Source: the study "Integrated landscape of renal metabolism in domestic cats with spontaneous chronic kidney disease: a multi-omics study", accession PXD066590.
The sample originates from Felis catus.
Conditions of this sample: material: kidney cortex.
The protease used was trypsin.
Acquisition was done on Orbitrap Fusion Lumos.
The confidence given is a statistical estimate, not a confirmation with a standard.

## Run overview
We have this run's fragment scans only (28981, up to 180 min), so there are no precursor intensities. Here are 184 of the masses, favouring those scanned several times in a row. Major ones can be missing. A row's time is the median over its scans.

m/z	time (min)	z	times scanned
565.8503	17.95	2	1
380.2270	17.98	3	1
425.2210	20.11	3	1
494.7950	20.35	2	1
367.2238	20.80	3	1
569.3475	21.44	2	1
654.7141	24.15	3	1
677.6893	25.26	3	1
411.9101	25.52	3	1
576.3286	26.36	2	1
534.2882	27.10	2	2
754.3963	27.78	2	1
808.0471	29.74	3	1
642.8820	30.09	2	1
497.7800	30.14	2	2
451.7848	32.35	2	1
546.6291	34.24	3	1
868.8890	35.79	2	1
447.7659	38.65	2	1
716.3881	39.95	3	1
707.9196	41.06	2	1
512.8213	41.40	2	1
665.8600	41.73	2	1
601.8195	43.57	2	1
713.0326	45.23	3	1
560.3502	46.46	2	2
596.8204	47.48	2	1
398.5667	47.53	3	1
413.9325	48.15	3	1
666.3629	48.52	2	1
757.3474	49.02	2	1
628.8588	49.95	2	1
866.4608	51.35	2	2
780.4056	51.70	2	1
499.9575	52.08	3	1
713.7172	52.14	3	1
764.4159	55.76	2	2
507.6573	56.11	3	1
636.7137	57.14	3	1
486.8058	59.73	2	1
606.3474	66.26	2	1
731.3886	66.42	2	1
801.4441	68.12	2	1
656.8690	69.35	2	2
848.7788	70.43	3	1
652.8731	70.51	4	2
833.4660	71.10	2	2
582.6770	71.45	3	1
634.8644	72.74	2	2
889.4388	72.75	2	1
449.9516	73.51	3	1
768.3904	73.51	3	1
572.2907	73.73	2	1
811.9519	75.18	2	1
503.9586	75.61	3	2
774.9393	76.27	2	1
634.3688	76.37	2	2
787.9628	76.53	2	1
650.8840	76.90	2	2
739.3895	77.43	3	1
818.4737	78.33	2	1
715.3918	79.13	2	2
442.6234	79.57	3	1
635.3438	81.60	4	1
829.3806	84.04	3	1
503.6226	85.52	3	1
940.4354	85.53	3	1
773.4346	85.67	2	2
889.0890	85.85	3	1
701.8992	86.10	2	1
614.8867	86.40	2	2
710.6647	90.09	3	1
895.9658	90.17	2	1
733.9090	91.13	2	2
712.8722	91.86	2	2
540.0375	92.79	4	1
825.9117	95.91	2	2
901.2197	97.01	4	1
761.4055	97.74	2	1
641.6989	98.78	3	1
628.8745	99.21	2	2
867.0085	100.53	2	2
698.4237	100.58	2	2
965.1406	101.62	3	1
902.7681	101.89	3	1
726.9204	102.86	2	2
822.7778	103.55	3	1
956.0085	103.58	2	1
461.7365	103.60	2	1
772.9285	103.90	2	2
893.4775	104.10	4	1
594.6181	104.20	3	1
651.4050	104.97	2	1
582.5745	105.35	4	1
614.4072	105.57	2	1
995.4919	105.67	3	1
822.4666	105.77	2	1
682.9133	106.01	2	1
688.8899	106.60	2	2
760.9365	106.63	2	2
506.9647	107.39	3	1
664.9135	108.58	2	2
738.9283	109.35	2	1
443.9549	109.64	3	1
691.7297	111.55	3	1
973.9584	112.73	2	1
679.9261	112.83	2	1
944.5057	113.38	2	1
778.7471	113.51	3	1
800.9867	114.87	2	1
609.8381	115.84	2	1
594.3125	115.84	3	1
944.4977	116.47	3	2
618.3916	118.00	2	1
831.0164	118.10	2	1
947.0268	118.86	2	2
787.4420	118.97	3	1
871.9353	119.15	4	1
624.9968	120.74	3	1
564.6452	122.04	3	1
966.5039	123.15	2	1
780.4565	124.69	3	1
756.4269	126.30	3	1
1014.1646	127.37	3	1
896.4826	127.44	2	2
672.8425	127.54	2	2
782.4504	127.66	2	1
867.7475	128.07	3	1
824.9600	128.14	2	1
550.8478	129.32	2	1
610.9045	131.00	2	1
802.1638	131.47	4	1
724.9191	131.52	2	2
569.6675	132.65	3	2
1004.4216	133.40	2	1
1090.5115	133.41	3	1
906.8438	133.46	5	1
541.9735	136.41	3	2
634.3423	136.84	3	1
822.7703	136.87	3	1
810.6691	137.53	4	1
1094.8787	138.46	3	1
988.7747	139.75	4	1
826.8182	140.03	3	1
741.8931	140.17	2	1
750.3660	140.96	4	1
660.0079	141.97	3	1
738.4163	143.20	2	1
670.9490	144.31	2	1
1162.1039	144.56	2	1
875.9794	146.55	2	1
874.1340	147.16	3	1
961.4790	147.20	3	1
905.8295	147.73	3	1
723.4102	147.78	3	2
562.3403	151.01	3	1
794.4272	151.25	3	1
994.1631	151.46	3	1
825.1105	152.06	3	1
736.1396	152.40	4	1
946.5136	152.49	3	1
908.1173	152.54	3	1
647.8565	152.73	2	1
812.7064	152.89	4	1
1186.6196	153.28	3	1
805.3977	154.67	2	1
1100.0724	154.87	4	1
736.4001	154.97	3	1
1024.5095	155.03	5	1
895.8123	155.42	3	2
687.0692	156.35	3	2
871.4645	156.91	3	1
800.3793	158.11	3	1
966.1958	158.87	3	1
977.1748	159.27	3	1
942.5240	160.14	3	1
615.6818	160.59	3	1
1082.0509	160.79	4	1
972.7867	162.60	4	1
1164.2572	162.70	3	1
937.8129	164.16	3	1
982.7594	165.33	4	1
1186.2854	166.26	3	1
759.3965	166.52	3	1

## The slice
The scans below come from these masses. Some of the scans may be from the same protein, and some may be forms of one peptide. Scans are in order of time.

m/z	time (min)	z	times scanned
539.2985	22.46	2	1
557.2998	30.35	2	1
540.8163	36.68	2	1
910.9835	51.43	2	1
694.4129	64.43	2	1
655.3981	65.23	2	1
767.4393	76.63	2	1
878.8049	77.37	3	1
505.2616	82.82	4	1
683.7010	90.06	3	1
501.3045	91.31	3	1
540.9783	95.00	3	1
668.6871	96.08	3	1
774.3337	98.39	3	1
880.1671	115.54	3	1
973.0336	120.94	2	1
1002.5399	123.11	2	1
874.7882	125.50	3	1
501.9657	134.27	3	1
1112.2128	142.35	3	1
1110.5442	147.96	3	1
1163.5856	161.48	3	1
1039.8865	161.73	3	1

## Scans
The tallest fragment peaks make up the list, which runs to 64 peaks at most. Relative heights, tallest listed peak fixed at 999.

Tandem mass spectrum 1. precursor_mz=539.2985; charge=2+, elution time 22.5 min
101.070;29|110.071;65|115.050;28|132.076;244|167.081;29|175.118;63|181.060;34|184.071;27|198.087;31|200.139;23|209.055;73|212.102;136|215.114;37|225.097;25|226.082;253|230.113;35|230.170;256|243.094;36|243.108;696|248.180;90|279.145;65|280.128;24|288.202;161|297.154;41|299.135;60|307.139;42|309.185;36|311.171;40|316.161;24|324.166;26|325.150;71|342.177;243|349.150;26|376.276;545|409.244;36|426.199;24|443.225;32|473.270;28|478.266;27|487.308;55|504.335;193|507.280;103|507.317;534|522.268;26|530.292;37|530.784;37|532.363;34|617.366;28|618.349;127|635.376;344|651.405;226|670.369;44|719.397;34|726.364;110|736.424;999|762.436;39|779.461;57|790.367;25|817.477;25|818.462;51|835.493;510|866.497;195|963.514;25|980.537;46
First choice: NQVTQMK[TMT6plex] (prob. 99%)
Labelled peaks:
101.070;29 "imm Q"|110.071;65 "none"|115.050;28 "none"|132.076;244 "none"|167.081;29 "none"|175.118;63 "none"|181.060;34 "none"|184.071;27 "none"|198.087;31 "none"|200.139;23 "none"|209.055;73 "none"|212.102;136 "int TQ-H2O"|215.114;37 "a2"|225.097;25 "b2-H2O"|226.082;253 "b2-NH3"|230.113;35 "int TQ"|230.170;256 "intact tag"|243.094;36 "none"|243.108;696 "b2"|248.180;90 "none"|279.145;65 "none"|280.128;24 "none"|288.202;161 "none"|297.154;41 "none"|299.135;60 "none"|307.139;42 "none"|309.185;36 "none"|311.171;40 "none"|316.161;24 "none"|324.166;26 "b3-H2O"|325.150;71 "b3-NH3"|342.177;243 "b3"|349.150;26 "none"|376.276;545 "y1"|409.244;36 "y5-H2O²⁺"|426.199;24 "b4-NH3"|443.225;32 "b4"|473.270;28 "y6-H2O²⁺"|478.266;27 "none"|487.308;55 "none"|504.335;193 "none"|507.280;103 "none"|507.317;534 "y2"|522.268;26 "none"|530.292;37 "p-H2O²⁺"|530.784;37 "p-NH3²⁺"|532.363;34 "none"|617.366;28 "y3-H2O"|618.349;127 "y3-NH3"|635.376;344 "y3"|651.405;226 "none"|670.369;44 "none"|719.397;34 "y4-NH3"|726.364;110 "none"|736.424;999 "y4"|762.436;39 "none"|779.461;57 "none"|790.367;25 "none"|817.477;25 "y5-H2O"|818.462;51 "y5-NH3"|835.493;510 "y5"|866.497;195 "none"|963.514;25 "none"|980.537;46 "none"

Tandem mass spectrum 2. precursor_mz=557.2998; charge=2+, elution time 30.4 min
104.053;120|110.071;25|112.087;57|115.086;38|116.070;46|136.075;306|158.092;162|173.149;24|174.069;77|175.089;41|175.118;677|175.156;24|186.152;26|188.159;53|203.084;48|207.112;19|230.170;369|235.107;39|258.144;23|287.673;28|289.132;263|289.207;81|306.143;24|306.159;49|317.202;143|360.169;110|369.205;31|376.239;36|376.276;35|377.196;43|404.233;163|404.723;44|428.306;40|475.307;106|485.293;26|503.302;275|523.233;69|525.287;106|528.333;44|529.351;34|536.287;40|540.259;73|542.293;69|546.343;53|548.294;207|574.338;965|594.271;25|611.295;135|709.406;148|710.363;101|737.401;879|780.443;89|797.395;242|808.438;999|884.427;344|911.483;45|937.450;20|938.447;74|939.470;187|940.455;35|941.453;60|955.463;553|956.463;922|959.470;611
First choice: [TMT6plex]-SSVAYAMR (prob. 99%)
Labelled peaks:
104.053;120 "imm M"|110.071;25 "none"|112.087;57 "imm R-NH3"|115.086;38 "none"|116.070;46 "none"|136.075;306 "imm Y"|158.092;162 "y1-NH3"|173.149;24 "none"|174.069;77 "none"|175.089;41 "int AM-CO"|175.118;677 "y1"|175.156;24 "none"|186.152;26 "none"|188.159;53 "none"|203.084;48 "int AM"|207.112;19 "int AY-CO"|230.170;369 "intact tag"|235.107;39 "int AY"|258.144;23 "int SVA"|287.673;28 "none"|289.132;263 "y2-NH3"|289.207;81 "a1"|306.143;24 "int AYA"|306.159;49 "y2"|317.202;143 "b1"|360.169;110 "y3-NH3"|369.205;31 "none"|376.239;36 "a2"|376.276;35 "none"|377.196;43 "y3"|404.233;163 "b2"|404.723;44 "none"|428.306;40 "none"|475.307;106 "a3"|485.293;26 "b3-H2O"|503.302;275 "b3"|523.233;69 "y4-NH3"|525.287;106 "none"|528.333;44 "none"|529.351;34 "none"|536.287;40 "none"|540.259;73 "y4"|542.293;69 "none"|546.343;53 "a4"|548.294;207 "p-H2O²⁺"|574.338;965 "b4"|594.271;25 "y5-NH3"|611.295;135 "y5"|709.406;148 "a5"|710.363;101 "y6"|737.401;879 "b5"|780.443;89 "a6"|797.395;242 "y7"|808.438;999 "b6"|884.427;344 "none"|911.483;45 "a7"|937.450;20 "none"|938.447;74 "none"|939.470;187 "b7"|940.455;35 "none"|941.453;60 "none"|955.463;553 "none"|956.463;922 "none"|959.470;611 "none"

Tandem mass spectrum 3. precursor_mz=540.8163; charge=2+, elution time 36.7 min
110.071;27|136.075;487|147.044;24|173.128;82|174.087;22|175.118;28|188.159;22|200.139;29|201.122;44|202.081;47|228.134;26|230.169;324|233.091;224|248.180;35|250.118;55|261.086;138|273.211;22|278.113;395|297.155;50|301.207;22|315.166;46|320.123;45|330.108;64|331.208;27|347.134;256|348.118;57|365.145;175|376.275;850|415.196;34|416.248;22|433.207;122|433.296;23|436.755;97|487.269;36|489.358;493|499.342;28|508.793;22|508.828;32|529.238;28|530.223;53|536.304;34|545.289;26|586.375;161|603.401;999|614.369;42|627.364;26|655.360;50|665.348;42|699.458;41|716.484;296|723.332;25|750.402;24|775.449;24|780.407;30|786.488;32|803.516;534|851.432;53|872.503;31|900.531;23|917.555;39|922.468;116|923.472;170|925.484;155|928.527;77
First choice: YNSLNLK[TMT6plex] (prob. 99%)
Labelled peaks:
110.071;27 "none"|136.075;487 "imm Y"|147.044;24 "none"|173.128;82 "int SL-CO"|174.087;22 "int NS-CO"|175.118;28 "none"|188.159;22 "none"|200.139;29 "int LN-CO"|201.122;44 "int SL"|202.081;47 "int NS"|228.134;26 "int LN"|230.169;324 "intact tag"|233.091;224 "none"|248.180;35 "none"|250.118;55 "a2"|261.086;138 "b2-NH3"|273.211;22 "none"|278.113;395 "b2"|297.155;50 "int NSL-H2O"|301.207;22 "none"|315.166;46 "int NSL"|320.123;45 "none"|330.108;64 "none"|331.208;27 "none"|347.134;256 "b3-H2O"|348.118;57 "b3-NH3"|365.145;175 "b3"|376.275;850 "y1"|415.196;34 "none"|416.248;22 "none"|433.207;122 "none"|433.296;23 "none"|436.755;97 "none"|487.269;36 "none"|489.358;493 "y2"|499.342;28 "none"|508.793;22 "none"|508.828;32 "none"|529.238;28 "none"|530.223;53 "none"|536.304;34 "none"|545.289;26 "none"|586.375;161 "y3-NH3"|603.401;999 "y3"|614.369;42 "none"|627.364;26 "none"|655.360;50 "none"|665.348;42 "none"|699.458;41 "y4-NH3"|716.484;296 "y4"|723.332;25 "none"|750.402;24 "none"|775.449;24 "none"|780.407;30 "none"|786.488;32 "y5-NH3"|803.516;534 "y5"|851.432;53 "none"|872.503;31 "none"|900.531;23 "y6-NH3"|917.555;39 "y6"|922.468;116 "none"|923.472;170 "none"|925.484;155 "none"|928.527;77 "none"

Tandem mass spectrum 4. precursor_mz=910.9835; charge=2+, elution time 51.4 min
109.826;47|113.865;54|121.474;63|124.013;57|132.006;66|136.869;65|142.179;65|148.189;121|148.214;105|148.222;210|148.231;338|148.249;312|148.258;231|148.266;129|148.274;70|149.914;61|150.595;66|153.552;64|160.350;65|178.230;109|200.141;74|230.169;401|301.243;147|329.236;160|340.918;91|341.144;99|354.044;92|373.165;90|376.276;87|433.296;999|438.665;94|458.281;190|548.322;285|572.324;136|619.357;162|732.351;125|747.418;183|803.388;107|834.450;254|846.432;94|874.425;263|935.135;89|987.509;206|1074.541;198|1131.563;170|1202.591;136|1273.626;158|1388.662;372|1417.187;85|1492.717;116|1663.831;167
First choice: [TMT6plex]-VENC[Carbamidomethyl]AALSGAAN[Deamidated]GK[TMT6plex] (prob. 99%)
Labelled peaks:
109.826;47 "none"|113.865;54 "none"|121.474;63 "none"|124.013;57 "none"|132.006;66 "none"|136.869;65 "none"|142.179;65 "none"|148.189;121 "none"|148.214;105 "none"|148.222;210 "none"|148.231;338 "none"|148.249;312 "none"|148.258;231 "none"|148.266;129 "none"|148.274;70 "none"|149.914;61 "none"|150.595;66 "none"|153.552;64 "none"|160.350;65 "none"|178.230;109 "none"|200.141;74 "none"|230.169;401 "intact tag"|301.243;147 "a1"|329.236;160 "b1"|340.918;91 "none"|341.144;99 "none"|354.044;92 "none"|373.165;90 "none"|376.276;87 "y1"|433.296;999 "y2"|438.665;94 "none"|458.281;190 "b2"|548.322;285 "y3"|572.324;136 "b3"|619.357;162 "y4"|732.351;125 "b4"|747.418;183 "y6"|803.388;107 "b5"|834.450;254 "y7"|846.432;94 "a6"|874.425;263 "b6"|935.135;89 "none"|987.509;206 "b7"|1074.541;198 "b8"|1131.563;170 "b9"|1202.591;136 "b10"|1273.626;158 "b11"|1388.662;372 "b12"|1417.187;85 "none"|1492.717;116 "y13"|1663.831;167 "none"

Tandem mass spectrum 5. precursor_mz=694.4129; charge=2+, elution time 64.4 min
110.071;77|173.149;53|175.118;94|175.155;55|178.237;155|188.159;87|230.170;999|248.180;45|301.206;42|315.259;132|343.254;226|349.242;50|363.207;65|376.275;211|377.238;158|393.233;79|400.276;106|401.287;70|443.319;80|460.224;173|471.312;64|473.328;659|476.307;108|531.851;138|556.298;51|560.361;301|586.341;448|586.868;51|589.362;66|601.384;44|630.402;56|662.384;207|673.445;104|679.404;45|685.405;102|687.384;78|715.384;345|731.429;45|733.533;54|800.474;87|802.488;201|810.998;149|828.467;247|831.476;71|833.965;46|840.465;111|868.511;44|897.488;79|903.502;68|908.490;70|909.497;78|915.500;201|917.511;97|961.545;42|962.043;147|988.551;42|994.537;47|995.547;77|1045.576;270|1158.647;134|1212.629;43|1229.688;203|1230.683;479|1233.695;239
First choice: [TMT6plex]-LGADEISPK[TMT6plex] (prob. 99%)
Labelled peaks:
110.071;77 "none"|173.149;53 "none"|175.118;94 "none"|175.155;55 "none"|178.237;155 "none"|188.159;87 "none"|230.170;999 "intact tag"|248.180;45 "none"|301.206;42 "none"|315.259;132 "a1"|343.254;226 "b1"|349.242;50 "none"|363.207;65 "none"|376.275;211 "y1"|377.238;158 "none"|393.233;79 "y5-NH3²⁺"|400.276;106 "b2"|401.287;70 "none"|443.319;80 "a3"|460.224;173 "none"|471.312;64 "b3"|473.328;659 "y2"|476.307;108 "none"|531.851;138 "none"|556.298;51 "none"|560.361;301 "y3"|586.341;448 "b4"|586.868;51 "none"|589.362;66 "none"|601.384;44 "none"|630.402;56 "none"|662.384;207 "none"|673.445;104 "y4"|679.404;45 "none"|685.405;102 "p-H2O²⁺"|687.384;78 "a5"|715.384;345 "b5"|731.429;45 "none"|733.533;54 "none"|800.474;87 "a6"|802.488;201 "y5"|810.998;149 "none"|828.467;247 "b6"|831.476;71 "none"|833.965;46 "none"|840.465;111 "none"|868.511;44 "none"|897.488;79 "b7-H2O"|903.502;68 "none"|908.490;70 "none"|909.497;78 "none"|915.500;201 "b7"|917.511;97 "y6"|961.545;42 "none"|962.043;147 "none"|988.551;42 "y7"|994.537;47 "b8-H2O"|995.547;77 "none"|1045.576;270 "y8"|1158.647;134 "none"|1212.629;43 "none"|1229.688;203 "none"|1230.683;479 "none"|1233.695;239 "none"

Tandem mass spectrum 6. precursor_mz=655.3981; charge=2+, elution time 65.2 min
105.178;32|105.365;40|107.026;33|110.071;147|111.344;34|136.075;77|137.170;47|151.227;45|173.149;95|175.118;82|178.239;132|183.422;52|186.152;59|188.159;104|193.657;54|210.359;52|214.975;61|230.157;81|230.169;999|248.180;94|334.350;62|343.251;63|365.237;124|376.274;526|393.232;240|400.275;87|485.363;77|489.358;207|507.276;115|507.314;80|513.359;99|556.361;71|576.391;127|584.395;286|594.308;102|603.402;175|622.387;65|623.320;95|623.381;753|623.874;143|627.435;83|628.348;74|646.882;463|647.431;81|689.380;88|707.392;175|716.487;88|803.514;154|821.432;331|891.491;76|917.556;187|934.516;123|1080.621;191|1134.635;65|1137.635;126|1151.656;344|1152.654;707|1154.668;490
Compared with scan 3, the neutral mass is about 229.16 Da heavier. Shared peaks include scan 3's y1, y2, y3, y4, y5 and y6. Shifted by that mass: that scan's b2 to 507.276, b3 to 594.308.
First choice: [TMT6plex]-YNSLNLK[TMT6plex] (prob. 99%)
Labelled peaks:
105.178;32 "none"|105.365;40 "none"|107.026;33 "none"|110.071;147 "none"|111.344;34 "none"|136.075;77 "imm Y"|137.170;47 "none"|151.227;45 "none"|173.149;95 "none"|175.118;82 "none"|178.239;132 "none"|183.422;52 "none"|186.152;59 "none"|188.159;104 "none"|193.657;54 "none"|210.359;52 "none"|214.975;61 "none"|230.157;81 "none"|230.169;999 "intact tag"|248.180;94 "none"|334.350;62 "none"|343.251;63 "none"|365.237;124 "a1"|376.274;526 "y1"|393.232;240 "b1"|400.275;87 "none"|485.363;77 "none"|489.358;207 "y2"|507.276;115 "b2"|507.314;80 "none"|513.359;99 "none"|556.361;71 "none"|576.391;127 "none"|584.395;286 "none"|594.308;102 "b3"|603.402;175 "y3"|622.387;65 "none"|623.320;95 "none"|623.381;753 "none"|623.874;143 "none"|627.435;83 "none"|628.348;74 "none"|646.882;463 "p-NH3²⁺"|647.431;81 "none"|689.380;88 "b4-H2O"|707.392;175 "b4"|716.487;88 "y4"|803.514;154 "y5"|821.432;331 "b5"|891.491;76 "none"|917.556;187 "y6"|934.516;123 "b6"|1080.621;191 "none"|1134.635;65 "none"|1137.635;126 "none"|1151.656;344 "none"|1152.654;707 "none"|1154.668;490 "none"

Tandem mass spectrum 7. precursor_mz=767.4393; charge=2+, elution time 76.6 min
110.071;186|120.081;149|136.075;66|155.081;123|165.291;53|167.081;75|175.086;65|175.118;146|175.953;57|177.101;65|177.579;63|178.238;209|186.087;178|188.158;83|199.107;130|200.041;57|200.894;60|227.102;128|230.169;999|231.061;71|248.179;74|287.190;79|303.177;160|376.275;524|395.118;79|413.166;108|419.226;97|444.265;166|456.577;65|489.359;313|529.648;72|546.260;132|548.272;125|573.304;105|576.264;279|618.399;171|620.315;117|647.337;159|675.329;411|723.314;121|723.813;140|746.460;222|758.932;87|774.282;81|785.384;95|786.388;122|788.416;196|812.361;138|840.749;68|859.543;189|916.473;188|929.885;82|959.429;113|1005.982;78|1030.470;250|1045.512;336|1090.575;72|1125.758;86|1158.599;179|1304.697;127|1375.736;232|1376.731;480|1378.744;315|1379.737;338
First choice: [TMT6plex]-GC[Carbamidomethyl]EVIQEIK[TMT6plex] (prob. 99%)
Labelled peaks:
110.071;186 "none"|120.081;149 "none"|136.075;66 "none"|155.081;123 "none"|165.291;53 "none"|167.081;75 "none"|175.086;65 "none"|175.118;146 "none"|175.953;57 "none"|177.101;65 "none"|177.579;63 "none"|178.238;209 "none"|186.087;178 "none"|188.158;83 "none"|199.107;130 "none"|200.041;57 "none"|200.894;60 "none"|227.102;128 "none"|230.169;999 "intact tag"|231.061;71 "none"|248.179;74 "none"|287.190;79 "b1"|303.177;160 "none"|376.275;524 "y1"|395.118;79 "none"|413.166;108 "none"|419.226;97 "a2"|444.265;166 "none"|456.577;65 "none"|489.359;313 "y2"|529.648;72 "none"|546.260;132 "none"|548.272;125 "a3"|573.304;105 "none"|576.264;279 "b3"|618.399;171 "y3"|620.315;117 "none"|647.337;159 "a4"|675.329;411 "b4"|723.314;121 "none"|723.813;140 "none"|746.460;222 "y4"|758.932;87 "none"|774.282;81 "none"|785.384;95 "none"|786.388;122 "none"|788.416;196 "b5"|812.361;138 "none"|840.749;68 "none"|859.543;189 "y5"|916.473;188 "b6"|929.885;82 "none"|959.429;113 "none"|1005.982;78 "none"|1030.470;250 "none"|1045.512;336 "b7"|1090.575;72 "none"|1125.758;86 "none"|1158.599;179 "b8"|1304.697;127 "none"|1375.736;232 "none"|1376.731;480 "none"|1378.744;315 "none"|1379.737;338 "none"

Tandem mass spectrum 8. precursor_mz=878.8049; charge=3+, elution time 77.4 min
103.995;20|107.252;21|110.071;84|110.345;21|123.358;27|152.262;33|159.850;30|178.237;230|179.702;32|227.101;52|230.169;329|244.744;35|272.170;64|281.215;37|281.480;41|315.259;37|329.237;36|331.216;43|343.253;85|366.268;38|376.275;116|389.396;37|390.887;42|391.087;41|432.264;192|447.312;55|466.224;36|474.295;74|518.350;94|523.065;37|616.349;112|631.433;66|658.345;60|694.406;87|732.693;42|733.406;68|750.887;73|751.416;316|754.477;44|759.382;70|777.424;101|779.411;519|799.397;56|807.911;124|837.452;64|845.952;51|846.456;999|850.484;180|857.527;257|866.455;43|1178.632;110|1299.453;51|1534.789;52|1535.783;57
First choice: [TMT6plex]-VHLDIQGGEHANNYPEIAAK[TMT6plex] (prob. 99%)
Labelled peaks:
103.995;20 "none"|107.252;21 "none"|110.071;84 "imm H"|110.345;21 "none"|123.358;27 "none"|152.262;33 "none"|159.850;30 "none"|178.237;230 "none"|179.702;32 "none"|227.101;52 "none"|230.169;329 "intact tag"|244.744;35 "none"|272.170;64 "none"|281.215;37 "none"|281.480;41 "none"|315.259;37 "none"|329.237;36 "b1"|331.216;43 "none"|343.253;85 "none"|366.268;38 "none"|376.275;116 "y1"|389.396;37 "none"|390.887;42 "none"|391.087;41 "none"|432.264;192 "none"|447.312;55 "y2"|466.224;36 "none"|474.295;74 "none"|518.350;94 "y3"|523.065;37 "none"|616.349;112 "none"|631.433;66 "y4"|658.345;60 "b10²⁺"|694.406;87 "b4"|732.693;42 "none"|733.406;68 "none"|750.887;73 "b12²⁺"|751.416;316 "none"|754.477;44 "none"|759.382;70 "none"|777.424;101 "none"|779.411;519 "none"|799.397;56 "b13-NH3²⁺"|807.911;124 "b13²⁺"|837.452;64 "none"|845.952;51 "none"|846.456;999 "none"|850.484;180 "none"|857.527;257 "y6"|866.455;43 "none"|1178.632;110 "b9"|1299.453;51 "none"|1534.789;52 "none"|1535.783;57 "none"

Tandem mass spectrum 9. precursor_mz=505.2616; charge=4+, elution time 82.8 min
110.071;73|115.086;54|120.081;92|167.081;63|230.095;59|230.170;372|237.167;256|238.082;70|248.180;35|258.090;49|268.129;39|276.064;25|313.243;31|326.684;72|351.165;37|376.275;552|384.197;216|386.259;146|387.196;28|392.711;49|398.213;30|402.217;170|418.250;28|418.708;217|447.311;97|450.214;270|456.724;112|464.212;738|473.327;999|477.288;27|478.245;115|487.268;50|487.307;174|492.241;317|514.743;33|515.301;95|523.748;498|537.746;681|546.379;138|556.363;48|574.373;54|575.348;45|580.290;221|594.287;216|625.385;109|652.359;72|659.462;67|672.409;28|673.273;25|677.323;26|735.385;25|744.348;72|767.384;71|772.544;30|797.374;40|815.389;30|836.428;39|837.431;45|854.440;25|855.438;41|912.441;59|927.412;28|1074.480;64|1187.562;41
First choice: [TMT6plex]-GDLHDC[Carbamidomethyl]FIPC[Carbamidomethyl]TPK[TMT6plex] (prob. 99%)
Labelled peaks:
110.071;73 "imm H"|115.086;54 "none"|120.081;92 "imm F"|167.081;63 "none"|230.095;59 "int PC[Carbamidomethyl]-CO"|230.170;372 "intact tag"|237.167;256 "y2²⁺"|238.082;70 "none"|248.180;35 "none"|258.090;49 "int PC[Carbamidomethyl]"|268.129;39 "none"|276.064;25 "int DC[Carbamidomethyl]"|313.243;31 "none"|326.684;72 "b4²⁺"|351.165;37 "none"|376.275;552 "y1"|384.197;216 "b5²⁺"|386.259;146 "none"|387.196;28 "none"|392.711;49 "none"|398.213;30 "none"|402.217;170 "b2"|418.250;28 "none"|418.708;217 "none"|447.311;97 "none"|450.214;270 "none"|456.724;112 "none"|464.212;738 "b6²⁺"|473.327;999 "y2"|477.288;27 "none"|478.245;115 "none"|487.268;50 "none"|487.307;174 "a3"|492.241;317 "none"|514.743;33 "none"|515.301;95 "b3"|523.748;498 "none"|537.746;681 "b7²⁺"|546.379;138 "none"|556.363;48 "y3-H2O"|574.373;54 "y3"|575.348;45 "none"|580.290;221 "none"|594.287;216 "b8²⁺"|625.385;109 "none"|652.359;72 "b4"|659.462;67 "none"|672.409;28 "none"|673.273;25 "none"|677.323;26 "none"|735.385;25 "none"|744.348;72 "none"|767.384;71 "b5"|772.544;30 "none"|797.374;40 "none"|815.389;30 "none"|836.428;39 "none"|837.431;45 "none"|854.440;25 "none"|855.438;41 "none"|912.441;59 "none"|927.412;28 "b6"|1074.480;64 "b7"|1187.562;41 "b8"

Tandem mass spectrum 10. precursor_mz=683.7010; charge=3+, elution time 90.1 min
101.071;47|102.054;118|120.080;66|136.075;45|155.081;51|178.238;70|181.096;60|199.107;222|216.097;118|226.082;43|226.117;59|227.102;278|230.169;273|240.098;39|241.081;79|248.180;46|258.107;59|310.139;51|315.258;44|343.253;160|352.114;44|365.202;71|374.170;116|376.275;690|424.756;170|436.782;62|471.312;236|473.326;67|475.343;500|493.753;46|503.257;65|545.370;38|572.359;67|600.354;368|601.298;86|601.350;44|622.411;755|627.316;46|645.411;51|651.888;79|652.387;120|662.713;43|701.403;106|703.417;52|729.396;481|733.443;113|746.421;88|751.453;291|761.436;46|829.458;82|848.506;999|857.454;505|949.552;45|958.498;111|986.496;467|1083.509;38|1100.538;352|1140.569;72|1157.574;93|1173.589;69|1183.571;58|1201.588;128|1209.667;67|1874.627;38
First choice: [TMT6plex]-LQEEQENTPEFVK[TMT6plex] (prob. 99%)
Labelled peaks:
101.071;47 "imm Q"|102.054;118 "imm E"|120.080;66 "imm F"|136.075;45 "none"|155.081;51 "none"|178.238;70 "none"|181.096;60 "int TP-H2O"|199.107;222 "int TP"|216.097;118 "int NT"|226.082;43 "none"|226.117;59 "none"|227.102;278 "int PE"|230.169;273 "intact tag"|240.098;39 "int QE-H2O"|241.081;79 "none"|248.180;46 "none"|258.107;59 "int QE"|310.139;51 "none"|315.258;44 "a1"|343.253;160 "b1"|352.114;44 "none"|365.202;71 "none"|374.170;116 "int PEF"|376.275;690 "y1"|424.756;170 "y5²⁺"|436.782;62 "none"|471.312;236 "b2"|473.326;67 "none"|475.343;500 "y2"|493.753;46 "none"|503.257;65 "none"|545.370;38 "none"|572.359;67 "a3"|600.354;368 "b3"|601.298;86 "none"|601.350;44 "none"|622.411;755 "y3"|627.316;46 "none"|645.411;51 "none"|651.888;79 "none"|652.387;120 "none"|662.713;43 "none"|701.403;106 "a4"|703.417;52 "none"|729.396;481 "b4"|733.443;113 "y4-H2O"|746.421;88 "none"|751.453;291 "y4"|761.436;46 "none"|829.458;82 "a5"|848.506;999 "y5"|857.454;505 "b5"|949.552;45 "y6"|958.498;111 "a6"|986.496;467 "b6"|1083.509;38 "b7-NH3"|1100.538;352 "b7"|1140.569;72 "none"|1157.574;93 "none"|1173.589;69 "a8"|1183.571;58 "b8-H2O"|1201.588;128 "b8"|1209.667;67 "none"|1874.627;38 "none"

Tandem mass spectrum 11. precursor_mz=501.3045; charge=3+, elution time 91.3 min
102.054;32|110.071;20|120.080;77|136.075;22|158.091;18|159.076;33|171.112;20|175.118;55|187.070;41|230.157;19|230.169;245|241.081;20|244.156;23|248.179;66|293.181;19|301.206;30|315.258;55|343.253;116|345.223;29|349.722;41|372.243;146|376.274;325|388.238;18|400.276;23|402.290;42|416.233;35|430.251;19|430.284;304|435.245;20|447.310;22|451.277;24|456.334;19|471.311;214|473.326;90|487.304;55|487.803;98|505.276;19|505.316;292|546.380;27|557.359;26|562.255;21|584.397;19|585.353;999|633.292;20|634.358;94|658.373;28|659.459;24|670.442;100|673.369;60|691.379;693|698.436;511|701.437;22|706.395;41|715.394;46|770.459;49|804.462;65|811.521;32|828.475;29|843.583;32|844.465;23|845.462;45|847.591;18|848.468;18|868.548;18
First choice: [TMT6plex]-AAVNLLGEEK[TMT6plex] (prob. 99%)
Labelled peaks:
102.054;32 "imm E"|110.071;20 "none"|120.080;77 "none"|136.075;22 "none"|158.091;18 "none"|159.076;33 "int GE-CO"|171.112;20 "int AV"|175.118;55 "none"|187.070;41 "int GE"|230.157;19 "none"|230.169;245 "intact tag"|241.081;20 "none"|244.156;23 "y2-H2O²⁺"|248.179;66 "none"|293.181;19 "none"|301.206;30 "b1"|315.258;55 "none"|343.253;116 "none"|345.223;29 "none"|349.722;41 "none"|372.243;146 "b2"|376.274;325 "y1"|388.238;18 "none"|400.276;23 "none"|402.290;42 "none"|416.233;35 "none"|430.251;19 "none"|430.284;304 "none"|435.245;20 "none"|447.310;22 "none"|451.277;24 "none"|456.334;19 "none"|471.311;214 "b3"|473.326;90 "none"|487.304;55 "y2-H2O"|487.803;98 "none"|505.276;19 "none"|505.316;292 "y2"|546.380;27 "none"|557.359;26 "a4"|562.255;21 "none"|584.397;19 "none"|585.353;999 "b4"|633.292;20 "none"|634.358;94 "y3"|658.373;28 "none"|659.459;24 "none"|670.442;100 "a5"|673.369;60 "y4-H2O"|691.379;693 "y4"|698.436;511 "b5"|701.437;22 "none"|706.395;41 "none"|715.394;46 "none"|770.459;49 "none"|804.462;65 "y5"|811.521;32 "b6"|828.475;29 "none"|843.583;32 "none"|844.465;23 "none"|845.462;45 "none"|847.591;18 "none"|848.468;18 "none"|868.548;18 "b7"

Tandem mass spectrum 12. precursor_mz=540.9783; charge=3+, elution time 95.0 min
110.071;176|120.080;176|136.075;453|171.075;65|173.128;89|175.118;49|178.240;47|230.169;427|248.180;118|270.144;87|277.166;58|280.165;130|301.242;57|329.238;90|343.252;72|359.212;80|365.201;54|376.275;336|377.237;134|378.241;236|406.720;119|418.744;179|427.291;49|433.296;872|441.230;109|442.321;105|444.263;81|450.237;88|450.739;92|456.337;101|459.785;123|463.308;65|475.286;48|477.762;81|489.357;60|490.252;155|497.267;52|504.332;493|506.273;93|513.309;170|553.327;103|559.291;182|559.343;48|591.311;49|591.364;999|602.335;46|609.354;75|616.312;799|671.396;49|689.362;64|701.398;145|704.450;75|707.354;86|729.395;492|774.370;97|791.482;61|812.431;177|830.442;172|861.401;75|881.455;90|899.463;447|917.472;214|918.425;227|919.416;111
First choice: [TMT6plex]-DVDGLTSISAGK[TMT6plex] (prob. 99%)
Labelled peaks:
110.071;176 "none"|120.080;176 "none"|136.075;453 "none"|171.075;65 "none"|173.128;89 "none"|175.118;49 "none"|178.240;47 "none"|230.169;427 "intact tag"|248.180;118 "none"|270.144;87 "none"|277.166;58 "none"|280.165;130 "none"|301.242;57 "none"|329.238;90 "none"|343.252;72 "none"|359.212;80 "none"|365.201;54 "none"|376.275;336 "y1"|377.237;134 "none"|378.241;236 "none"|406.720;119 "none"|418.744;179 "none"|427.291;49 "none"|433.296;872 "y2"|441.230;109 "none"|442.321;105 "none"|444.263;81 "b2"|450.237;88 "none"|450.739;92 "none"|456.337;101 "none"|459.785;123 "none"|463.308;65 "none"|475.286;48 "none"|477.762;81 "none"|489.357;60 "none"|490.252;155 "none"|497.267;52 "none"|504.332;493 "y3"|506.273;93 "none"|513.309;170 "none"|553.327;103 "none"|559.291;182 "b3"|559.343;48 "none"|591.311;49 "none"|591.364;999 "y4"|602.335;46 "none"|609.354;75 "none"|616.312;799 "b4"|671.396;49 "none"|689.362;64 "none"|701.398;145 "a5"|704.450;75 "y5"|707.354;86 "none"|729.395;492 "b5"|774.370;97 "none"|791.482;61 "y6"|812.431;177 "b6-H2O"|830.442;172 "b6"|861.401;75 "none"|881.455;90 "none"|899.463;447 "b7-H2O"|917.472;214 "b7"|918.425;227 "none"|919.416;111 "none"

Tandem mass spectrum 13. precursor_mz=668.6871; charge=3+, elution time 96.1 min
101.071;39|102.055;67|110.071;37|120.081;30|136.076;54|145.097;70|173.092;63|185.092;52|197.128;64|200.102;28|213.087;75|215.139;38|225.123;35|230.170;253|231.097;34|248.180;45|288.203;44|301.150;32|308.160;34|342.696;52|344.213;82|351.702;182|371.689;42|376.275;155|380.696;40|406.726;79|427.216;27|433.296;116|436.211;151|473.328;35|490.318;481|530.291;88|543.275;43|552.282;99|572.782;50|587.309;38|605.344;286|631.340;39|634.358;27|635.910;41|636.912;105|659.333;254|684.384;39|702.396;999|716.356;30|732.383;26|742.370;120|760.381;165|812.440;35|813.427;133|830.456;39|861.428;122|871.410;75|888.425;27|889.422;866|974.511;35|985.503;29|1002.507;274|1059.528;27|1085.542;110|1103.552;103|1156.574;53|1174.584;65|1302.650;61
First choice: [TMT6plex]-NWETEITAQPDGGK[TMT6plex] (prob. 99%)
Labelled peaks:
101.071;39 "imm Q"|102.055;67 "imm E"|110.071;37 "none"|120.081;30 "none"|136.076;54 "none"|145.097;70 "int TA-CO"|173.092;63 "int TA"|185.092;52 "int PD-CO"|197.128;64 "int IT-H2O"|200.102;28 "int AQ"|213.087;75 "int PD"|215.139;38 "int IT"|225.123;35 "none"|230.170;253 "intact tag"|231.097;34 "int ET"|248.180;45 "none"|288.203;44 "none"|301.150;32 "int TAQ"|308.160;34 "none"|342.696;52 "y5-H2O²⁺"|344.213;82 "b1"|351.702;182 "y5²⁺"|371.689;42 "none"|376.275;155 "y1"|380.696;40 "none"|406.726;79 "y6-H2O²⁺"|427.216;27 "none"|433.296;116 "y2"|436.211;151 "none"|473.328;35 "none"|490.318;481 "y3"|530.291;88 "b2"|543.275;43 "none"|552.282;99 "none"|572.782;50 "none"|587.309;38 "none"|605.344;286 "y4"|631.340;39 "a3"|634.358;27 "none"|635.910;41 "none"|636.912;105 "none"|659.333;254 "b3"|684.384;39 "y5-H2O"|702.396;999 "y5"|716.356;30 "none"|732.383;26 "a4"|742.370;120 "b4-H2O"|760.381;165 "b4"|812.440;35 "y6-H2O"|813.427;133 "y6-NH3"|830.456;39 "y6"|861.428;122 "a5"|871.410;75 "b5-H2O"|888.425;27 "none"|889.422;866 "b5"|974.511;35 "a6"|985.503;29 "none"|1002.507;274 "b6"|1059.528;27 "none"|1085.542;110 "b7-H2O"|1103.552;103 "b7"|1156.574;53 "b8-H2O"|1174.584;65 "b8"|1302.650;61 "b9"

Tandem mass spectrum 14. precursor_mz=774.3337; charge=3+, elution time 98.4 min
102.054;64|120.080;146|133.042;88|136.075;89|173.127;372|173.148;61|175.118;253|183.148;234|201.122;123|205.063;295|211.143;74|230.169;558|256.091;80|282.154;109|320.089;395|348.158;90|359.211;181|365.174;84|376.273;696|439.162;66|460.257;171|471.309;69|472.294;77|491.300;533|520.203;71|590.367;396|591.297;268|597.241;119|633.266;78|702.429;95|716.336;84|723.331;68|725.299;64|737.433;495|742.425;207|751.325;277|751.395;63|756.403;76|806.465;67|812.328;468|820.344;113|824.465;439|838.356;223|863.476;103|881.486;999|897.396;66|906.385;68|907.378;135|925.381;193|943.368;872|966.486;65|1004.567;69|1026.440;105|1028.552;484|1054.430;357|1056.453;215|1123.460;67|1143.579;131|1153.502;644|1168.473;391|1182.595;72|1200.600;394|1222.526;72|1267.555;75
First choice: [TMT6plex]-ETMC[Carbamidomethyl]SSENPIMSQC[Carbamidomethyl]FDR (prob. 99%)
Labelled peaks:
102.054;64 "imm E"|120.080;146 "imm F"|133.042;88 "imm C(cam)"|136.075;89 "none"|173.127;372 "none"|173.148;61 "none"|175.118;253 "y1"|183.148;234 "none"|201.122;123 "none"|205.063;295 "none"|211.143;74 "none"|230.169;558 "intact tag"|256.091;80 "none"|282.154;109 "none"|320.089;395 "none"|348.158;90 "none"|359.211;181 "b1"|365.174;84 "none"|376.273;696 "none"|439.162;66 "none"|460.257;171 "b2"|471.309;69 "none"|472.294;77 "none"|491.300;533 "none"|520.203;71 "none"|590.367;396 "none"|591.297;268 "b3"|597.241;119 "y4"|633.266;78 "none"|702.429;95 "none"|716.336;84 "none"|723.331;68 "a4"|725.299;64 "y5"|737.433;495 "none"|742.425;207 "none"|751.325;277 "b4"|751.395;63 "none"|756.403;76 "none"|806.465;67 "none"|812.328;468 "y6"|820.344;113 "b5-H2O"|824.465;439 "none"|838.356;223 "b5"|863.476;103 "none"|881.486;999 "none"|897.396;66 "a6"|906.385;68 "none"|907.378;135 "b6-H2O"|925.381;193 "b6"|943.368;872 "y7"|966.486;65 "none"|1004.567;69 "none"|1026.440;105 "a7"|1028.552;484 "none"|1054.430;357 "b7"|1056.453;215 "y8"|1123.460;67 "none"|1143.579;131 "none"|1153.502;644 "y9"|1168.473;391 "b8"|1182.595;72 "none"|1200.600;394 "none"|1222.526;72 "none"|1267.555;75 "y10"

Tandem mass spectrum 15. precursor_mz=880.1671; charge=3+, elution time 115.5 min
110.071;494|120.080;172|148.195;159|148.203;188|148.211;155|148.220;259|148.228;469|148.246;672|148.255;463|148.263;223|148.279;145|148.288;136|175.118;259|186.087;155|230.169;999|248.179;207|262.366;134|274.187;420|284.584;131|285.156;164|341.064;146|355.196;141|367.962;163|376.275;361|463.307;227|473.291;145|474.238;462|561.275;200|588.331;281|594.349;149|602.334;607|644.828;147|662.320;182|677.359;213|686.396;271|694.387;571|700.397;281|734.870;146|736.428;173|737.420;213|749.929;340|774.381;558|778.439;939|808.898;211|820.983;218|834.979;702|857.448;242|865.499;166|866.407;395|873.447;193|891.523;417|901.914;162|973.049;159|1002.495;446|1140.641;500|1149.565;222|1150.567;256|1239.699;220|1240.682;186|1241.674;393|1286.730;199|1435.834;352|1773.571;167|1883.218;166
First choice: [TMT6plex]-EDSTPSK[TMT6plex]PVVGIIYPPPEVR (prob. 99%)
Labelled peaks:
110.071;494 "none"|120.080;172 "none"|148.195;159 "none"|148.203;188 "none"|148.211;155 "none"|148.220;259 "none"|148.228;469 "none"|148.246;672 "none"|148.255;463 "none"|148.263;223 "none"|148.279;145 "none"|148.288;136 "none"|175.118;259 "y1"|186.087;155 "none"|230.169;999 "intact tag"|248.179;207 "none"|262.366;134 "none"|274.187;420 "y2"|284.584;131 "none"|285.156;164 "none"|341.064;146 "none"|355.196;141 "none"|367.962;163 "none"|376.275;361 "none"|463.307;227 "none"|473.291;145 "none"|474.238;462 "b2"|561.275;200 "b3"|588.331;281 "none"|594.349;149 "none"|602.334;607 "b7²⁺"|644.828;147 "none"|662.320;182 "b4"|677.359;213 "y6-NH3"|686.396;271 "none"|694.387;571 "y6"|700.397;281 "b9²⁺"|734.870;146 "none"|736.428;173 "none"|737.420;213 "none"|749.929;340 "b10²⁺"|774.381;558 "none"|778.439;939 "b11²⁺"|808.898;211 "none"|820.983;218 "none"|834.979;702 "b12²⁺"|857.448;242 "y7"|865.499;166 "none"|866.407;395 "none"|873.447;193 "none"|891.523;417 "b13²⁺"|901.914;162 "none"|973.049;159 "b14²⁺"|1002.495;446 "none"|1140.641;500 "y10"|1149.565;222 "none"|1150.567;256 "none"|1239.699;220 "y11"|1240.682;186 "none"|1241.674;393 "none"|1286.730;199 "none"|1435.834;352 "y13"|1773.571;167 "none"|1883.218;166 "none"

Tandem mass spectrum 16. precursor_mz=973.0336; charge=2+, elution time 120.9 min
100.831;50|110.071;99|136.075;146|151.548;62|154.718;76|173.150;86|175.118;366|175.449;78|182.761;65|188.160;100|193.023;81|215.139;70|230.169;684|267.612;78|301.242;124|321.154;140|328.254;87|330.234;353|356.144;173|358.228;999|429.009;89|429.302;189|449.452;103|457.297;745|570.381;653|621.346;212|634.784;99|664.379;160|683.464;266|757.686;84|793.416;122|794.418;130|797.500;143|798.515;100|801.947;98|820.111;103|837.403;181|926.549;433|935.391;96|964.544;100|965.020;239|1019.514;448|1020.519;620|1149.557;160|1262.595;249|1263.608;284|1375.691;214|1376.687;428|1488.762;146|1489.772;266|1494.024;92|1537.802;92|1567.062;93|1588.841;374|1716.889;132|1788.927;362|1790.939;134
First choice: [TMT6plex]-QVLLNEPEEAAALYR (prob. 99%)
Labelled peaks:
100.831;50 "none"|110.071;99 "none"|136.075;146 "imm Y"|151.548;62 "none"|154.718;76 "none"|173.150;86 "none"|175.118;366 "y1"|175.449;78 "none"|182.761;65 "none"|188.160;100 "none"|193.023;81 "none"|215.139;70 "none"|230.169;684 "intact tag"|267.612;78 "none"|301.242;124 "none"|321.154;140 "y2-NH3"|328.254;87 "none"|330.234;353 "a1"|356.144;173 "int EPE"|358.228;999 "b1"|429.009;89 "none"|429.302;189 "a2"|449.452;103 "none"|457.297;745 "b2"|570.381;653 "b3"|621.346;212 "none"|634.784;99 "none"|664.379;160 "y6"|683.464;266 "b4"|757.686;84 "none"|793.416;122 "y7"|794.418;130 "y14²⁺"|797.500;143 "b5"|798.515;100 "none"|801.947;98 "none"|820.111;103 "none"|837.403;181 "none"|926.549;433 "b6"|935.391;96 "none"|964.544;100 "none"|965.020;239 "none"|1019.514;448 "y9"|1020.519;620 "none"|1149.557;160 "none"|1262.595;249 "y11"|1263.608;284 "y11+i"|1375.691;214 "y12"|1376.687;428 "none"|1488.762;146 "y13"|1489.772;266 "none"|1494.024;92 "none"|1537.802;92 "none"|1567.062;93 "none"|1588.841;374 "none"|1716.889;132 "none"|1788.927;362 "none"|1790.939;134 "none"

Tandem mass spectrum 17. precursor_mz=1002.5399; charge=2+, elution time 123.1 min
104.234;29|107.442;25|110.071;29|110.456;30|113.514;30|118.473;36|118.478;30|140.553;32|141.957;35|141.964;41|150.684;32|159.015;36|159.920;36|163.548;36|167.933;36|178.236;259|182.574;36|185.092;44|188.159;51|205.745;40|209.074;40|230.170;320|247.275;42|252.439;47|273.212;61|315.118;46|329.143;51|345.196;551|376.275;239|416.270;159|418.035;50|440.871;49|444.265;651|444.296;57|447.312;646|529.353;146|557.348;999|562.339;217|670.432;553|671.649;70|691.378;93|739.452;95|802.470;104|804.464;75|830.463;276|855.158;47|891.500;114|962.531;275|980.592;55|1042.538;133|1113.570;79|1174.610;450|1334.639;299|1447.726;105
First choice: [TMT6plex]-DVLIC[Carbamidomethyl]PDASLEDAK[TMT6plex] (prob. 99%)
Labelled peaks:
104.234;29 "none"|107.442;25 "none"|110.071;29 "none"|110.456;30 "none"|113.514;30 "none"|118.473;36 "none"|118.478;30 "none"|140.553;32 "none"|141.957;35 "none"|141.964;41 "none"|150.684;32 "none"|159.015;36 "none"|159.920;36 "none"|163.548;36 "none"|167.933;36 "none"|178.236;259 "none"|182.574;36 "none"|185.092;44 "none"|188.159;51 "none"|205.745;40 "none"|209.074;40 "none"|230.170;320 "intact tag"|247.275;42 "none"|252.439;47 "none"|273.212;61 "none"|315.118;46 "none"|329.143;51 "none"|345.196;551 "b1"|376.275;239 "y1"|416.270;159 "a2"|418.035;50 "none"|440.871;49 "none"|444.265;651 "b2"|444.296;57 "none"|447.312;646 "y2"|529.353;146 "a3"|557.348;999 "b3"|562.339;217 "y3"|670.432;553 "b4"|671.649;70 "none"|691.378;93 "y4"|739.452;95 "none"|802.470;104 "a5"|804.464;75 "y5"|830.463;276 "b5"|855.158;47 "none"|891.500;114 "y6"|962.531;275 "y7"|980.592;55 "none"|1042.538;133 "b7"|1113.570;79 "b8"|1174.610;450 "y9"|1334.639;299 "y10"|1447.726;105 "y11"

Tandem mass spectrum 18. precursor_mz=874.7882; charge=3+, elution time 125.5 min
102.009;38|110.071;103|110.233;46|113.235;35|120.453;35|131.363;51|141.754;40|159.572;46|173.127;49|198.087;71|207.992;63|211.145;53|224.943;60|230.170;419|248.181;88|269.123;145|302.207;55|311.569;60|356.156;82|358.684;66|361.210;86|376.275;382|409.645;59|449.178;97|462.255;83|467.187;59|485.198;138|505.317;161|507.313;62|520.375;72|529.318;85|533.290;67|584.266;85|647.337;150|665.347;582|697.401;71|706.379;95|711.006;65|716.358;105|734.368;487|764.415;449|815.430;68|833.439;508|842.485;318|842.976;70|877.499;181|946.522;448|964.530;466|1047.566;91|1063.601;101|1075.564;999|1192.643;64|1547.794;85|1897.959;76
First choice: [TMT6plex]-MTANSVLEPGNSEVSLVC[Carbamidomethyl]EK[TMT6plex] (prob. 99%)
Labelled peaks:
102.009;38 "none"|110.071;103 "none"|110.233;46 "none"|113.235;35 "none"|120.453;35 "none"|131.363;51 "none"|141.754;40 "none"|159.572;46 "none"|173.127;49 "none"|198.087;71 "none"|207.992;63 "none"|211.145;53 "none"|224.943;60 "none"|230.170;419 "intact tag"|248.181;88 "none"|269.123;145 "int PGN"|302.207;55 "none"|311.569;60 "none"|356.156;82 "int PGNS"|358.684;66 "none"|361.210;86 "b1"|376.275;382 "y1"|409.645;59 "none"|449.178;97 "none"|462.255;83 "b2"|467.187;59 "none"|485.198;138 "int PGNSE"|505.317;161 "y2"|507.313;62 "none"|520.375;72 "none"|529.318;85 "none"|533.290;67 "b3"|584.266;85 "int PGNSEV"|647.337;150 "b4"|665.347;582 "y3"|697.401;71 "none"|706.379;95 "a5"|711.006;65 "none"|716.358;105 "b5-H2O"|734.368;487 "b5"|764.415;449 "y4"|815.430;68 "b6-H2O"|833.439;508 "b6"|842.485;318 "none"|842.976;70 "none"|877.499;181 "y5"|946.522;448 "b7"|964.530;466 "y6"|1047.566;91 "a8"|1063.601;101 "y7"|1075.564;999 "b8"|1192.643;64 "y8"|1547.794;85 "y12"|1897.959;76 "none"

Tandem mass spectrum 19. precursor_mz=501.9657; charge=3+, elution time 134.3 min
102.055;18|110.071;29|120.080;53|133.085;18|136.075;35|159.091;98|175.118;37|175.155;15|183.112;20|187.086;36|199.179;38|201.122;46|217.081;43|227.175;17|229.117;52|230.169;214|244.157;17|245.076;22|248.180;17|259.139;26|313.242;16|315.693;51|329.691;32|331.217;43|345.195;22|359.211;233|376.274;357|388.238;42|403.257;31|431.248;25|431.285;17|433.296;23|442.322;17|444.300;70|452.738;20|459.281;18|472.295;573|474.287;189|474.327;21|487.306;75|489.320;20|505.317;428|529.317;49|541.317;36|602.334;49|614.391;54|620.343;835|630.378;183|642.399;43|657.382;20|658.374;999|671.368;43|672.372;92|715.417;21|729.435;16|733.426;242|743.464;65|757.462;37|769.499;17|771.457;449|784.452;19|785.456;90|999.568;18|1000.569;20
First choice: [TMT6plex]-ELWIIDEK[TMT6plex] (prob. 99%)
Labelled peaks:
102.055;18 "imm E"|110.071;29 "none"|120.080;53 "none"|133.085;18 "none"|136.075;35 "none"|159.091;98 "imm W"|175.118;37 "none"|175.155;15 "none"|183.112;20 "none"|187.086;36 "none"|199.179;38 "int II-CO"|201.122;46 "int ID-CO"|217.081;43 "int DE-CO"|227.175;17 "int II"|229.117;52 "int ID"|230.169;214 "intact tag"|244.157;17 "y2-H2O²⁺"|245.076;22 "int DE"|248.180;17 "none"|259.139;26 "none"|313.242;16 "none"|315.693;51 "none"|329.691;32 "none"|331.217;43 "a1"|345.195;22 "none"|359.211;233 "b1"|376.274;357 "y1"|388.238;42 "none"|403.257;31 "none"|431.248;25 "none"|431.285;17 "none"|433.296;23 "none"|442.322;17 "none"|444.300;70 "a2"|452.738;20 "none"|459.281;18 "none"|472.295;573 "b2"|474.287;189 "none"|474.327;21 "none"|487.306;75 "y2-H2O"|489.320;20 "none"|505.317;428 "y2"|529.317;49 "none"|541.317;36 "none"|602.334;49 "y3-H2O"|614.391;54 "none"|620.343;835 "y3"|630.378;183 "a3"|642.399;43 "none"|657.382;20 "none"|658.374;999 "b3"|671.368;43 "none"|672.372;92 "none"|715.417;21 "y4-H2O"|729.435;16 "none"|733.426;242 "y4"|743.464;65 "a4"|757.462;37 "none"|769.499;17 "none"|771.457;449 "b4"|784.452;19 "none"|785.456;90 "none"|999.568;18 "b6"|1000.569;20 "b6+i"

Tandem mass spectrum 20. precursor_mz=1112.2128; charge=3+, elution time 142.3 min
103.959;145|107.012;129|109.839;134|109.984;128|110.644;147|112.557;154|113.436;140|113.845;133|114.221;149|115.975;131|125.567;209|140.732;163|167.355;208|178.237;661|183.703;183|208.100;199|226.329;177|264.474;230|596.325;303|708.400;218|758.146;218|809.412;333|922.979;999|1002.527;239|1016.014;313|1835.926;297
First choice: [TMT6plex]-TC[Carbamidomethyl]DIK[TMT6plex]DPSQNINWVVPEGGGGPAYNGM (prob. 60%)
Labelled peaks:
103.959;145 "none"|107.012;129 "none"|109.839;134 "none"|109.984;128 "none"|110.644;147 "none"|112.557;154 "none"|113.436;140 "none"|113.845;133 "none"|114.221;149 "none"|115.975;131 "none"|125.567;209 "none"|140.732;163 "none"|167.355;208 "none"|178.237;661 "none"|183.703;183 "none"|208.100;199 "none"|226.329;177 "none"|264.474;230 "none"|596.325;303 "b6²⁺"|708.400;218 "none"|758.146;218 "none"|809.412;333 "b10²⁺"|922.979;999 "b12²⁺"|1002.527;239 "none"|1016.014;313 "b13²⁺"|1835.926;297 "none"

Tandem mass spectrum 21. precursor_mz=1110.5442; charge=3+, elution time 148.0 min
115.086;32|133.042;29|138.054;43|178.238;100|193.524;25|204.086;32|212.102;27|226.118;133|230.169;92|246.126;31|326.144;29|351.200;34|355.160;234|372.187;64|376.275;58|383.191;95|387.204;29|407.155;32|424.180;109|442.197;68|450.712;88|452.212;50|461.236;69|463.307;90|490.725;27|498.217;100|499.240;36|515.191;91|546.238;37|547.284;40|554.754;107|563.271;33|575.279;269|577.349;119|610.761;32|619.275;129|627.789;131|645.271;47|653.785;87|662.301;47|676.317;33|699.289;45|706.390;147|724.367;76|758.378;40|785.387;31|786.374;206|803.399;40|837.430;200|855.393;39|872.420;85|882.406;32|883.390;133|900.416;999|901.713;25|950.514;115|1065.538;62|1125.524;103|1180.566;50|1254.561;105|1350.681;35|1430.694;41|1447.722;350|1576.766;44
First choice: [TMT6plex]-AC[Carbamidomethyl]NPNNPQEC[Carbamidomethyl]LLLEPGLDDIMENSK[TMT6plex] (prob. 99%)
Labelled peaks:
115.086;32 "none"|133.042;29 "imm C(cam)"|138.054;43 "none"|178.238;100 "none"|193.524;25 "none"|204.086;32 "none"|212.102;27 "int NP"|226.118;133 "int PQ"|230.169;92 "intact tag"|246.126;31 "none"|326.144;29 "int NPN"|351.200;34 "none"|355.160;234 "int PQE"|372.187;64 "none"|376.275;58 "y1"|383.191;95 "int PGLD"|387.204;29 "int C[Carbamidomethyl]LL"|407.155;32 "none"|424.180;109 "none"|442.197;68 "none"|450.712;88 "none"|452.212;50 "none"|461.236;69 "b2"|463.307;90 "y2"|490.725;27 "none"|498.217;100 "int PGLDD"|499.240;36 "none"|515.191;91 "int PQEC[Carbamidomethyl]"|546.238;37 "none"|547.284;40 "a3"|554.754;107 "none"|563.271;33 "none"|575.279;269 "b3"|577.349;119 "y3"|610.761;32 "none"|619.275;129 "none"|627.789;131 "none"|645.271;47 "none"|653.785;87 "none"|662.301;47 "none"|676.317;33 "none"|699.289;45 "none"|706.390;147 "y4"|724.367;76 "y11²⁺"|758.378;40 "a5"|785.387;31 "none"|786.374;206 "b5"|803.399;40 "none"|837.430;200 "y5"|855.393;39 "none"|872.420;85 "a6"|882.406;32 "b6-H2O"|883.390;133 "b6-NH3"|900.416;999 "b6"|901.713;25 "none"|950.514;115 "y6"|1065.538;62 "y7"|1125.524;103 "b8"|1180.566;50 "y8"|1254.561;105 "b9"|1350.681;35 "y10"|1430.694;41 "y11-NH3"|1447.722;350 "y11"|1576.766;44 "y12"

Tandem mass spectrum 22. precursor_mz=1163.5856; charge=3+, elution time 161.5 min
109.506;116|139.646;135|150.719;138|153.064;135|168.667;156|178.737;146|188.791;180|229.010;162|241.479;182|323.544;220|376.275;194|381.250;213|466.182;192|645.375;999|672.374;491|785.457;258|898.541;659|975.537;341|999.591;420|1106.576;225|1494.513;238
First choice: [TMT6plex]-IVDDLLTPC[Carbamidomethyl]SPGDPGAIEMTWMDVPGDK[TMT6plex] isolated at M+1 (prob. 60%)
Labelled peaks:
109.506;116 "none"|139.646;135 "none"|150.719;138 "none"|153.064;135 "none"|168.667;156 "none"|178.737;146 "none"|188.791;180 "none"|229.010;162 "none"|241.479;182 "none"|323.544;220 "none"|376.275;194 "y1"|381.250;213 "none"|466.182;192 "none"|645.375;999 "y4"|672.374;491 "b4"|785.457;258 "b5"|898.541;659 "b6"|975.537;341 "none"|999.591;420 "b7"|1106.576;225 "none"|1494.513;238 "none"

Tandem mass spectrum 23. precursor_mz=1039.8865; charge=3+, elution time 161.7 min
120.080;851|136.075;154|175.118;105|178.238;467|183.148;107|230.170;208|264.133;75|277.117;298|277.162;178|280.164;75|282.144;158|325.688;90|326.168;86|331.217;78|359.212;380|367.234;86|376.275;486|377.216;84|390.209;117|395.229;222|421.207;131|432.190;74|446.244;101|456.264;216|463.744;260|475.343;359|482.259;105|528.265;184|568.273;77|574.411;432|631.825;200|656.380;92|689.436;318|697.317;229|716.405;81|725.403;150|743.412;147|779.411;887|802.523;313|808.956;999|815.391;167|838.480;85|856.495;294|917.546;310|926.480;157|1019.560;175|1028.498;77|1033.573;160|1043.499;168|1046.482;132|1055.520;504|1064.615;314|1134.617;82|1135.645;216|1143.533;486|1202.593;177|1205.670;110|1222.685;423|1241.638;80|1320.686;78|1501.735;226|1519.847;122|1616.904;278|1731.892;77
First choice: [TMT6plex]-EPPPEFEFIADPPSISAFDLDVVK[TMT6plex] (prob. 99%)
Labelled peaks:
120.080;851 "imm F"|136.075;154 "none"|175.118;105 "none"|178.238;467 "none"|183.148;107 "none"|230.170;208 "intact tag"|264.133;75 "int PPS-H2O"|277.117;298 "int EF"|277.162;178 "none"|280.164;75 "none"|282.144;158 "int PPS"|325.688;90 "none"|326.168;86 "none"|331.217;78 "a1"|359.212;380 "b1"|367.234;86 "none"|376.275;486 "y1"|377.216;84 "none"|390.209;117 "none"|395.229;222 "int PPSI"|421.207;131 "int PPPE"|432.190;74 "none"|446.244;101 "none"|456.264;216 "b2"|463.744;260 "none"|475.343;359 "y2"|482.259;105 "int PPSIS"|528.265;184 "none"|568.273;77 "int PPPEF"|574.411;432 "y3"|631.825;200 "none"|656.380;92 "none"|689.436;318 "y4"|697.317;229 "int PPPEFE"|716.405;81 "none"|725.403;150 "none"|743.412;147 "none"|779.411;887 "b5"|802.523;313 "y5"|808.956;999 "y13²⁺"|815.391;167 "none"|838.480;85 "none"|856.495;294 "none"|917.546;310 "y6"|926.480;157 "b6"|1019.560;175 "none"|1028.498;77 "none"|1033.573;160 "none"|1043.499;168 "none"|1046.482;132 "none"|1055.520;504 "b7"|1064.615;314 "y7"|1134.617;82 "none"|1135.645;216 "y8"|1143.533;486 "none"|1202.593;177 "b8"|1205.670;110 "none"|1222.685;423 "y9"|1241.638;80 "none"|1320.686;78 "none"|1501.735;226 "b11"|1519.847;122 "y12"|1616.904;278 "y13"|1731.892;77 "none"
Looks chimeric with: [TMT6plex]-ESPLSLYNEELVSMNVQGNYEPIDATGFININSLR [z=4] - 175.118 = y1, 446.244 = b2, 656.380 = b4, 716.405 = y6, 743.412 = b5, 856.495 = b6, 1019.560 = b7, 1033.573 = y9, 1134.617 = y10, 1320.686 = y12

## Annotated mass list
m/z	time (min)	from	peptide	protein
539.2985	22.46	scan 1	NQVTQMK[TMT6plex]	MTHFD1
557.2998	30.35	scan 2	[TMT6plex]-SSVAYAMR	ACE2
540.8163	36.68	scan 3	YNSLNLK[TMT6plex]	MTHFD1
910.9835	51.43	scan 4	[TMT6plex]-VENC[Carbamidomethyl]AALSGAAN[Deamidated]GK[TMT6plex]	CLEC3B
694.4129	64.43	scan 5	[TMT6plex]-LGADEISPK[TMT6plex]	MYO1C
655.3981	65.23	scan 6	[TMT6plex]-YNSLNLK[TMT6plex]	MTHFD1
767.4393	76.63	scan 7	[TMT6plex]-GC[Carbamidomethyl]EVIQEIK[TMT6plex]	RO60
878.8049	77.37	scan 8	[TMT6plex]-VHLDIQGGEHANNYPEIAAK[TMT6plex]	TMED4
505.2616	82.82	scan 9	[TMT6plex]-GDLHDC[Carbamidomethyl]FIPC[Carbamidomethyl]TPK[TMT6plex]	MTHFD1
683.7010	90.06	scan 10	[TMT6plex]-LQEEQENTPEFVK[TMT6plex]	FAM107B
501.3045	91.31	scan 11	[TMT6plex]-AAVNLLGEEK[TMT6plex]	REEP5
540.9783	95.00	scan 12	[TMT6plex]-DVDGLTSISAGK[TMT6plex]	MTHFD1
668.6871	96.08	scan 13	[TMT6plex]-NWETEITAQPDGGK[TMT6plex]	CLEC3B
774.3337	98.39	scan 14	[TMT6plex]-ETMC[Carbamidomethyl]SSENPIMSQC[Carbamidomethyl]FDR	MYO1C
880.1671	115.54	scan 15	[TMT6plex]-EDSTPSK[TMT6plex]PVVGIIYPPPEVR	SF3A1
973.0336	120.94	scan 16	[TMT6plex]-QVLLNEPEEAAALYR	RNF123
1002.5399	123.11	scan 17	[TMT6plex]-DVLIC[Carbamidomethyl]PDASLEDAK[TMT6plex]	PARK7
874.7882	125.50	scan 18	[TMT6plex]-MTANSVLEPGNSEVSLVC[Carbamidomethyl]EK[TMT6plex]	RO60
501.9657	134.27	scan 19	[TMT6plex]-ELWIIDEK[TMT6plex]	ETFDH
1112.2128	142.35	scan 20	[TMT6plex]-TC[Carbamidomethyl]DIK[TMT6plex]DPSQNINWVVPEGGGGPAYNGM (uncertain)	ETFDH, if the peptide is right
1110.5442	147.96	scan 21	[TMT6plex]-AC[Carbamidomethyl]NPNNPQEC[Carbamidomethyl]LLLEPGLDDIMENSK[TMT6plex]	ACE2
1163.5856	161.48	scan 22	[TMT6plex]-IVDDLLTPC[Carbamidomethyl]SPGDPGAIEMTWMDVPGDK[TMT6plex] isolated at M+1 (uncertain)	VPS4B, if the peptide is right
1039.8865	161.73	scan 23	[TMT6plex]-EPPPEFEFIADPPSISAFDLDVVK[TMT6plex]	SF3A1

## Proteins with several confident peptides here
- Scans 1, 3, 6, 9 and 12: 4 peptides of C-1-tetrahydrofolate synthase, cytoplasmic (MTHFD1, A0ABI8A560). These scans cover residues 22-28, 123-134, 138-150 and 307-313 of its 935 residues.
- Scans 2 and 21: 2 peptides of Angiotensin-converting enzyme 2 (ACE2, Q56H28). These scans cover residues 132-156 and 645-652 of its 805 residues.
- Scans 4 and 13: 2 peptides of C-type lectin domain family 3 member B (CLEC3B, A0ABI8ARZ4). These scans cover residues 193-220 of its 239 residues.
- Scans 5 and 14: 2 peptides of Myosin IC (MYO1C, A0ABI8ALD7). These scans cover residues 580-596 and 909-917 of its 1071 residues.
- Scans 7 and 18: 2 peptides of TROVE domain-containing protein (RO60, A0ABI7Y3N1). These scans cover residues 79-87 and 297-316 of its 547 residues.
- Scans 15 and 23: 2 peptides of Splicing factor 3a subunit 1 (SF3A1, A0ABI7YLY1). These scans cover residues 31-50 and 145-168 of its 793 residues.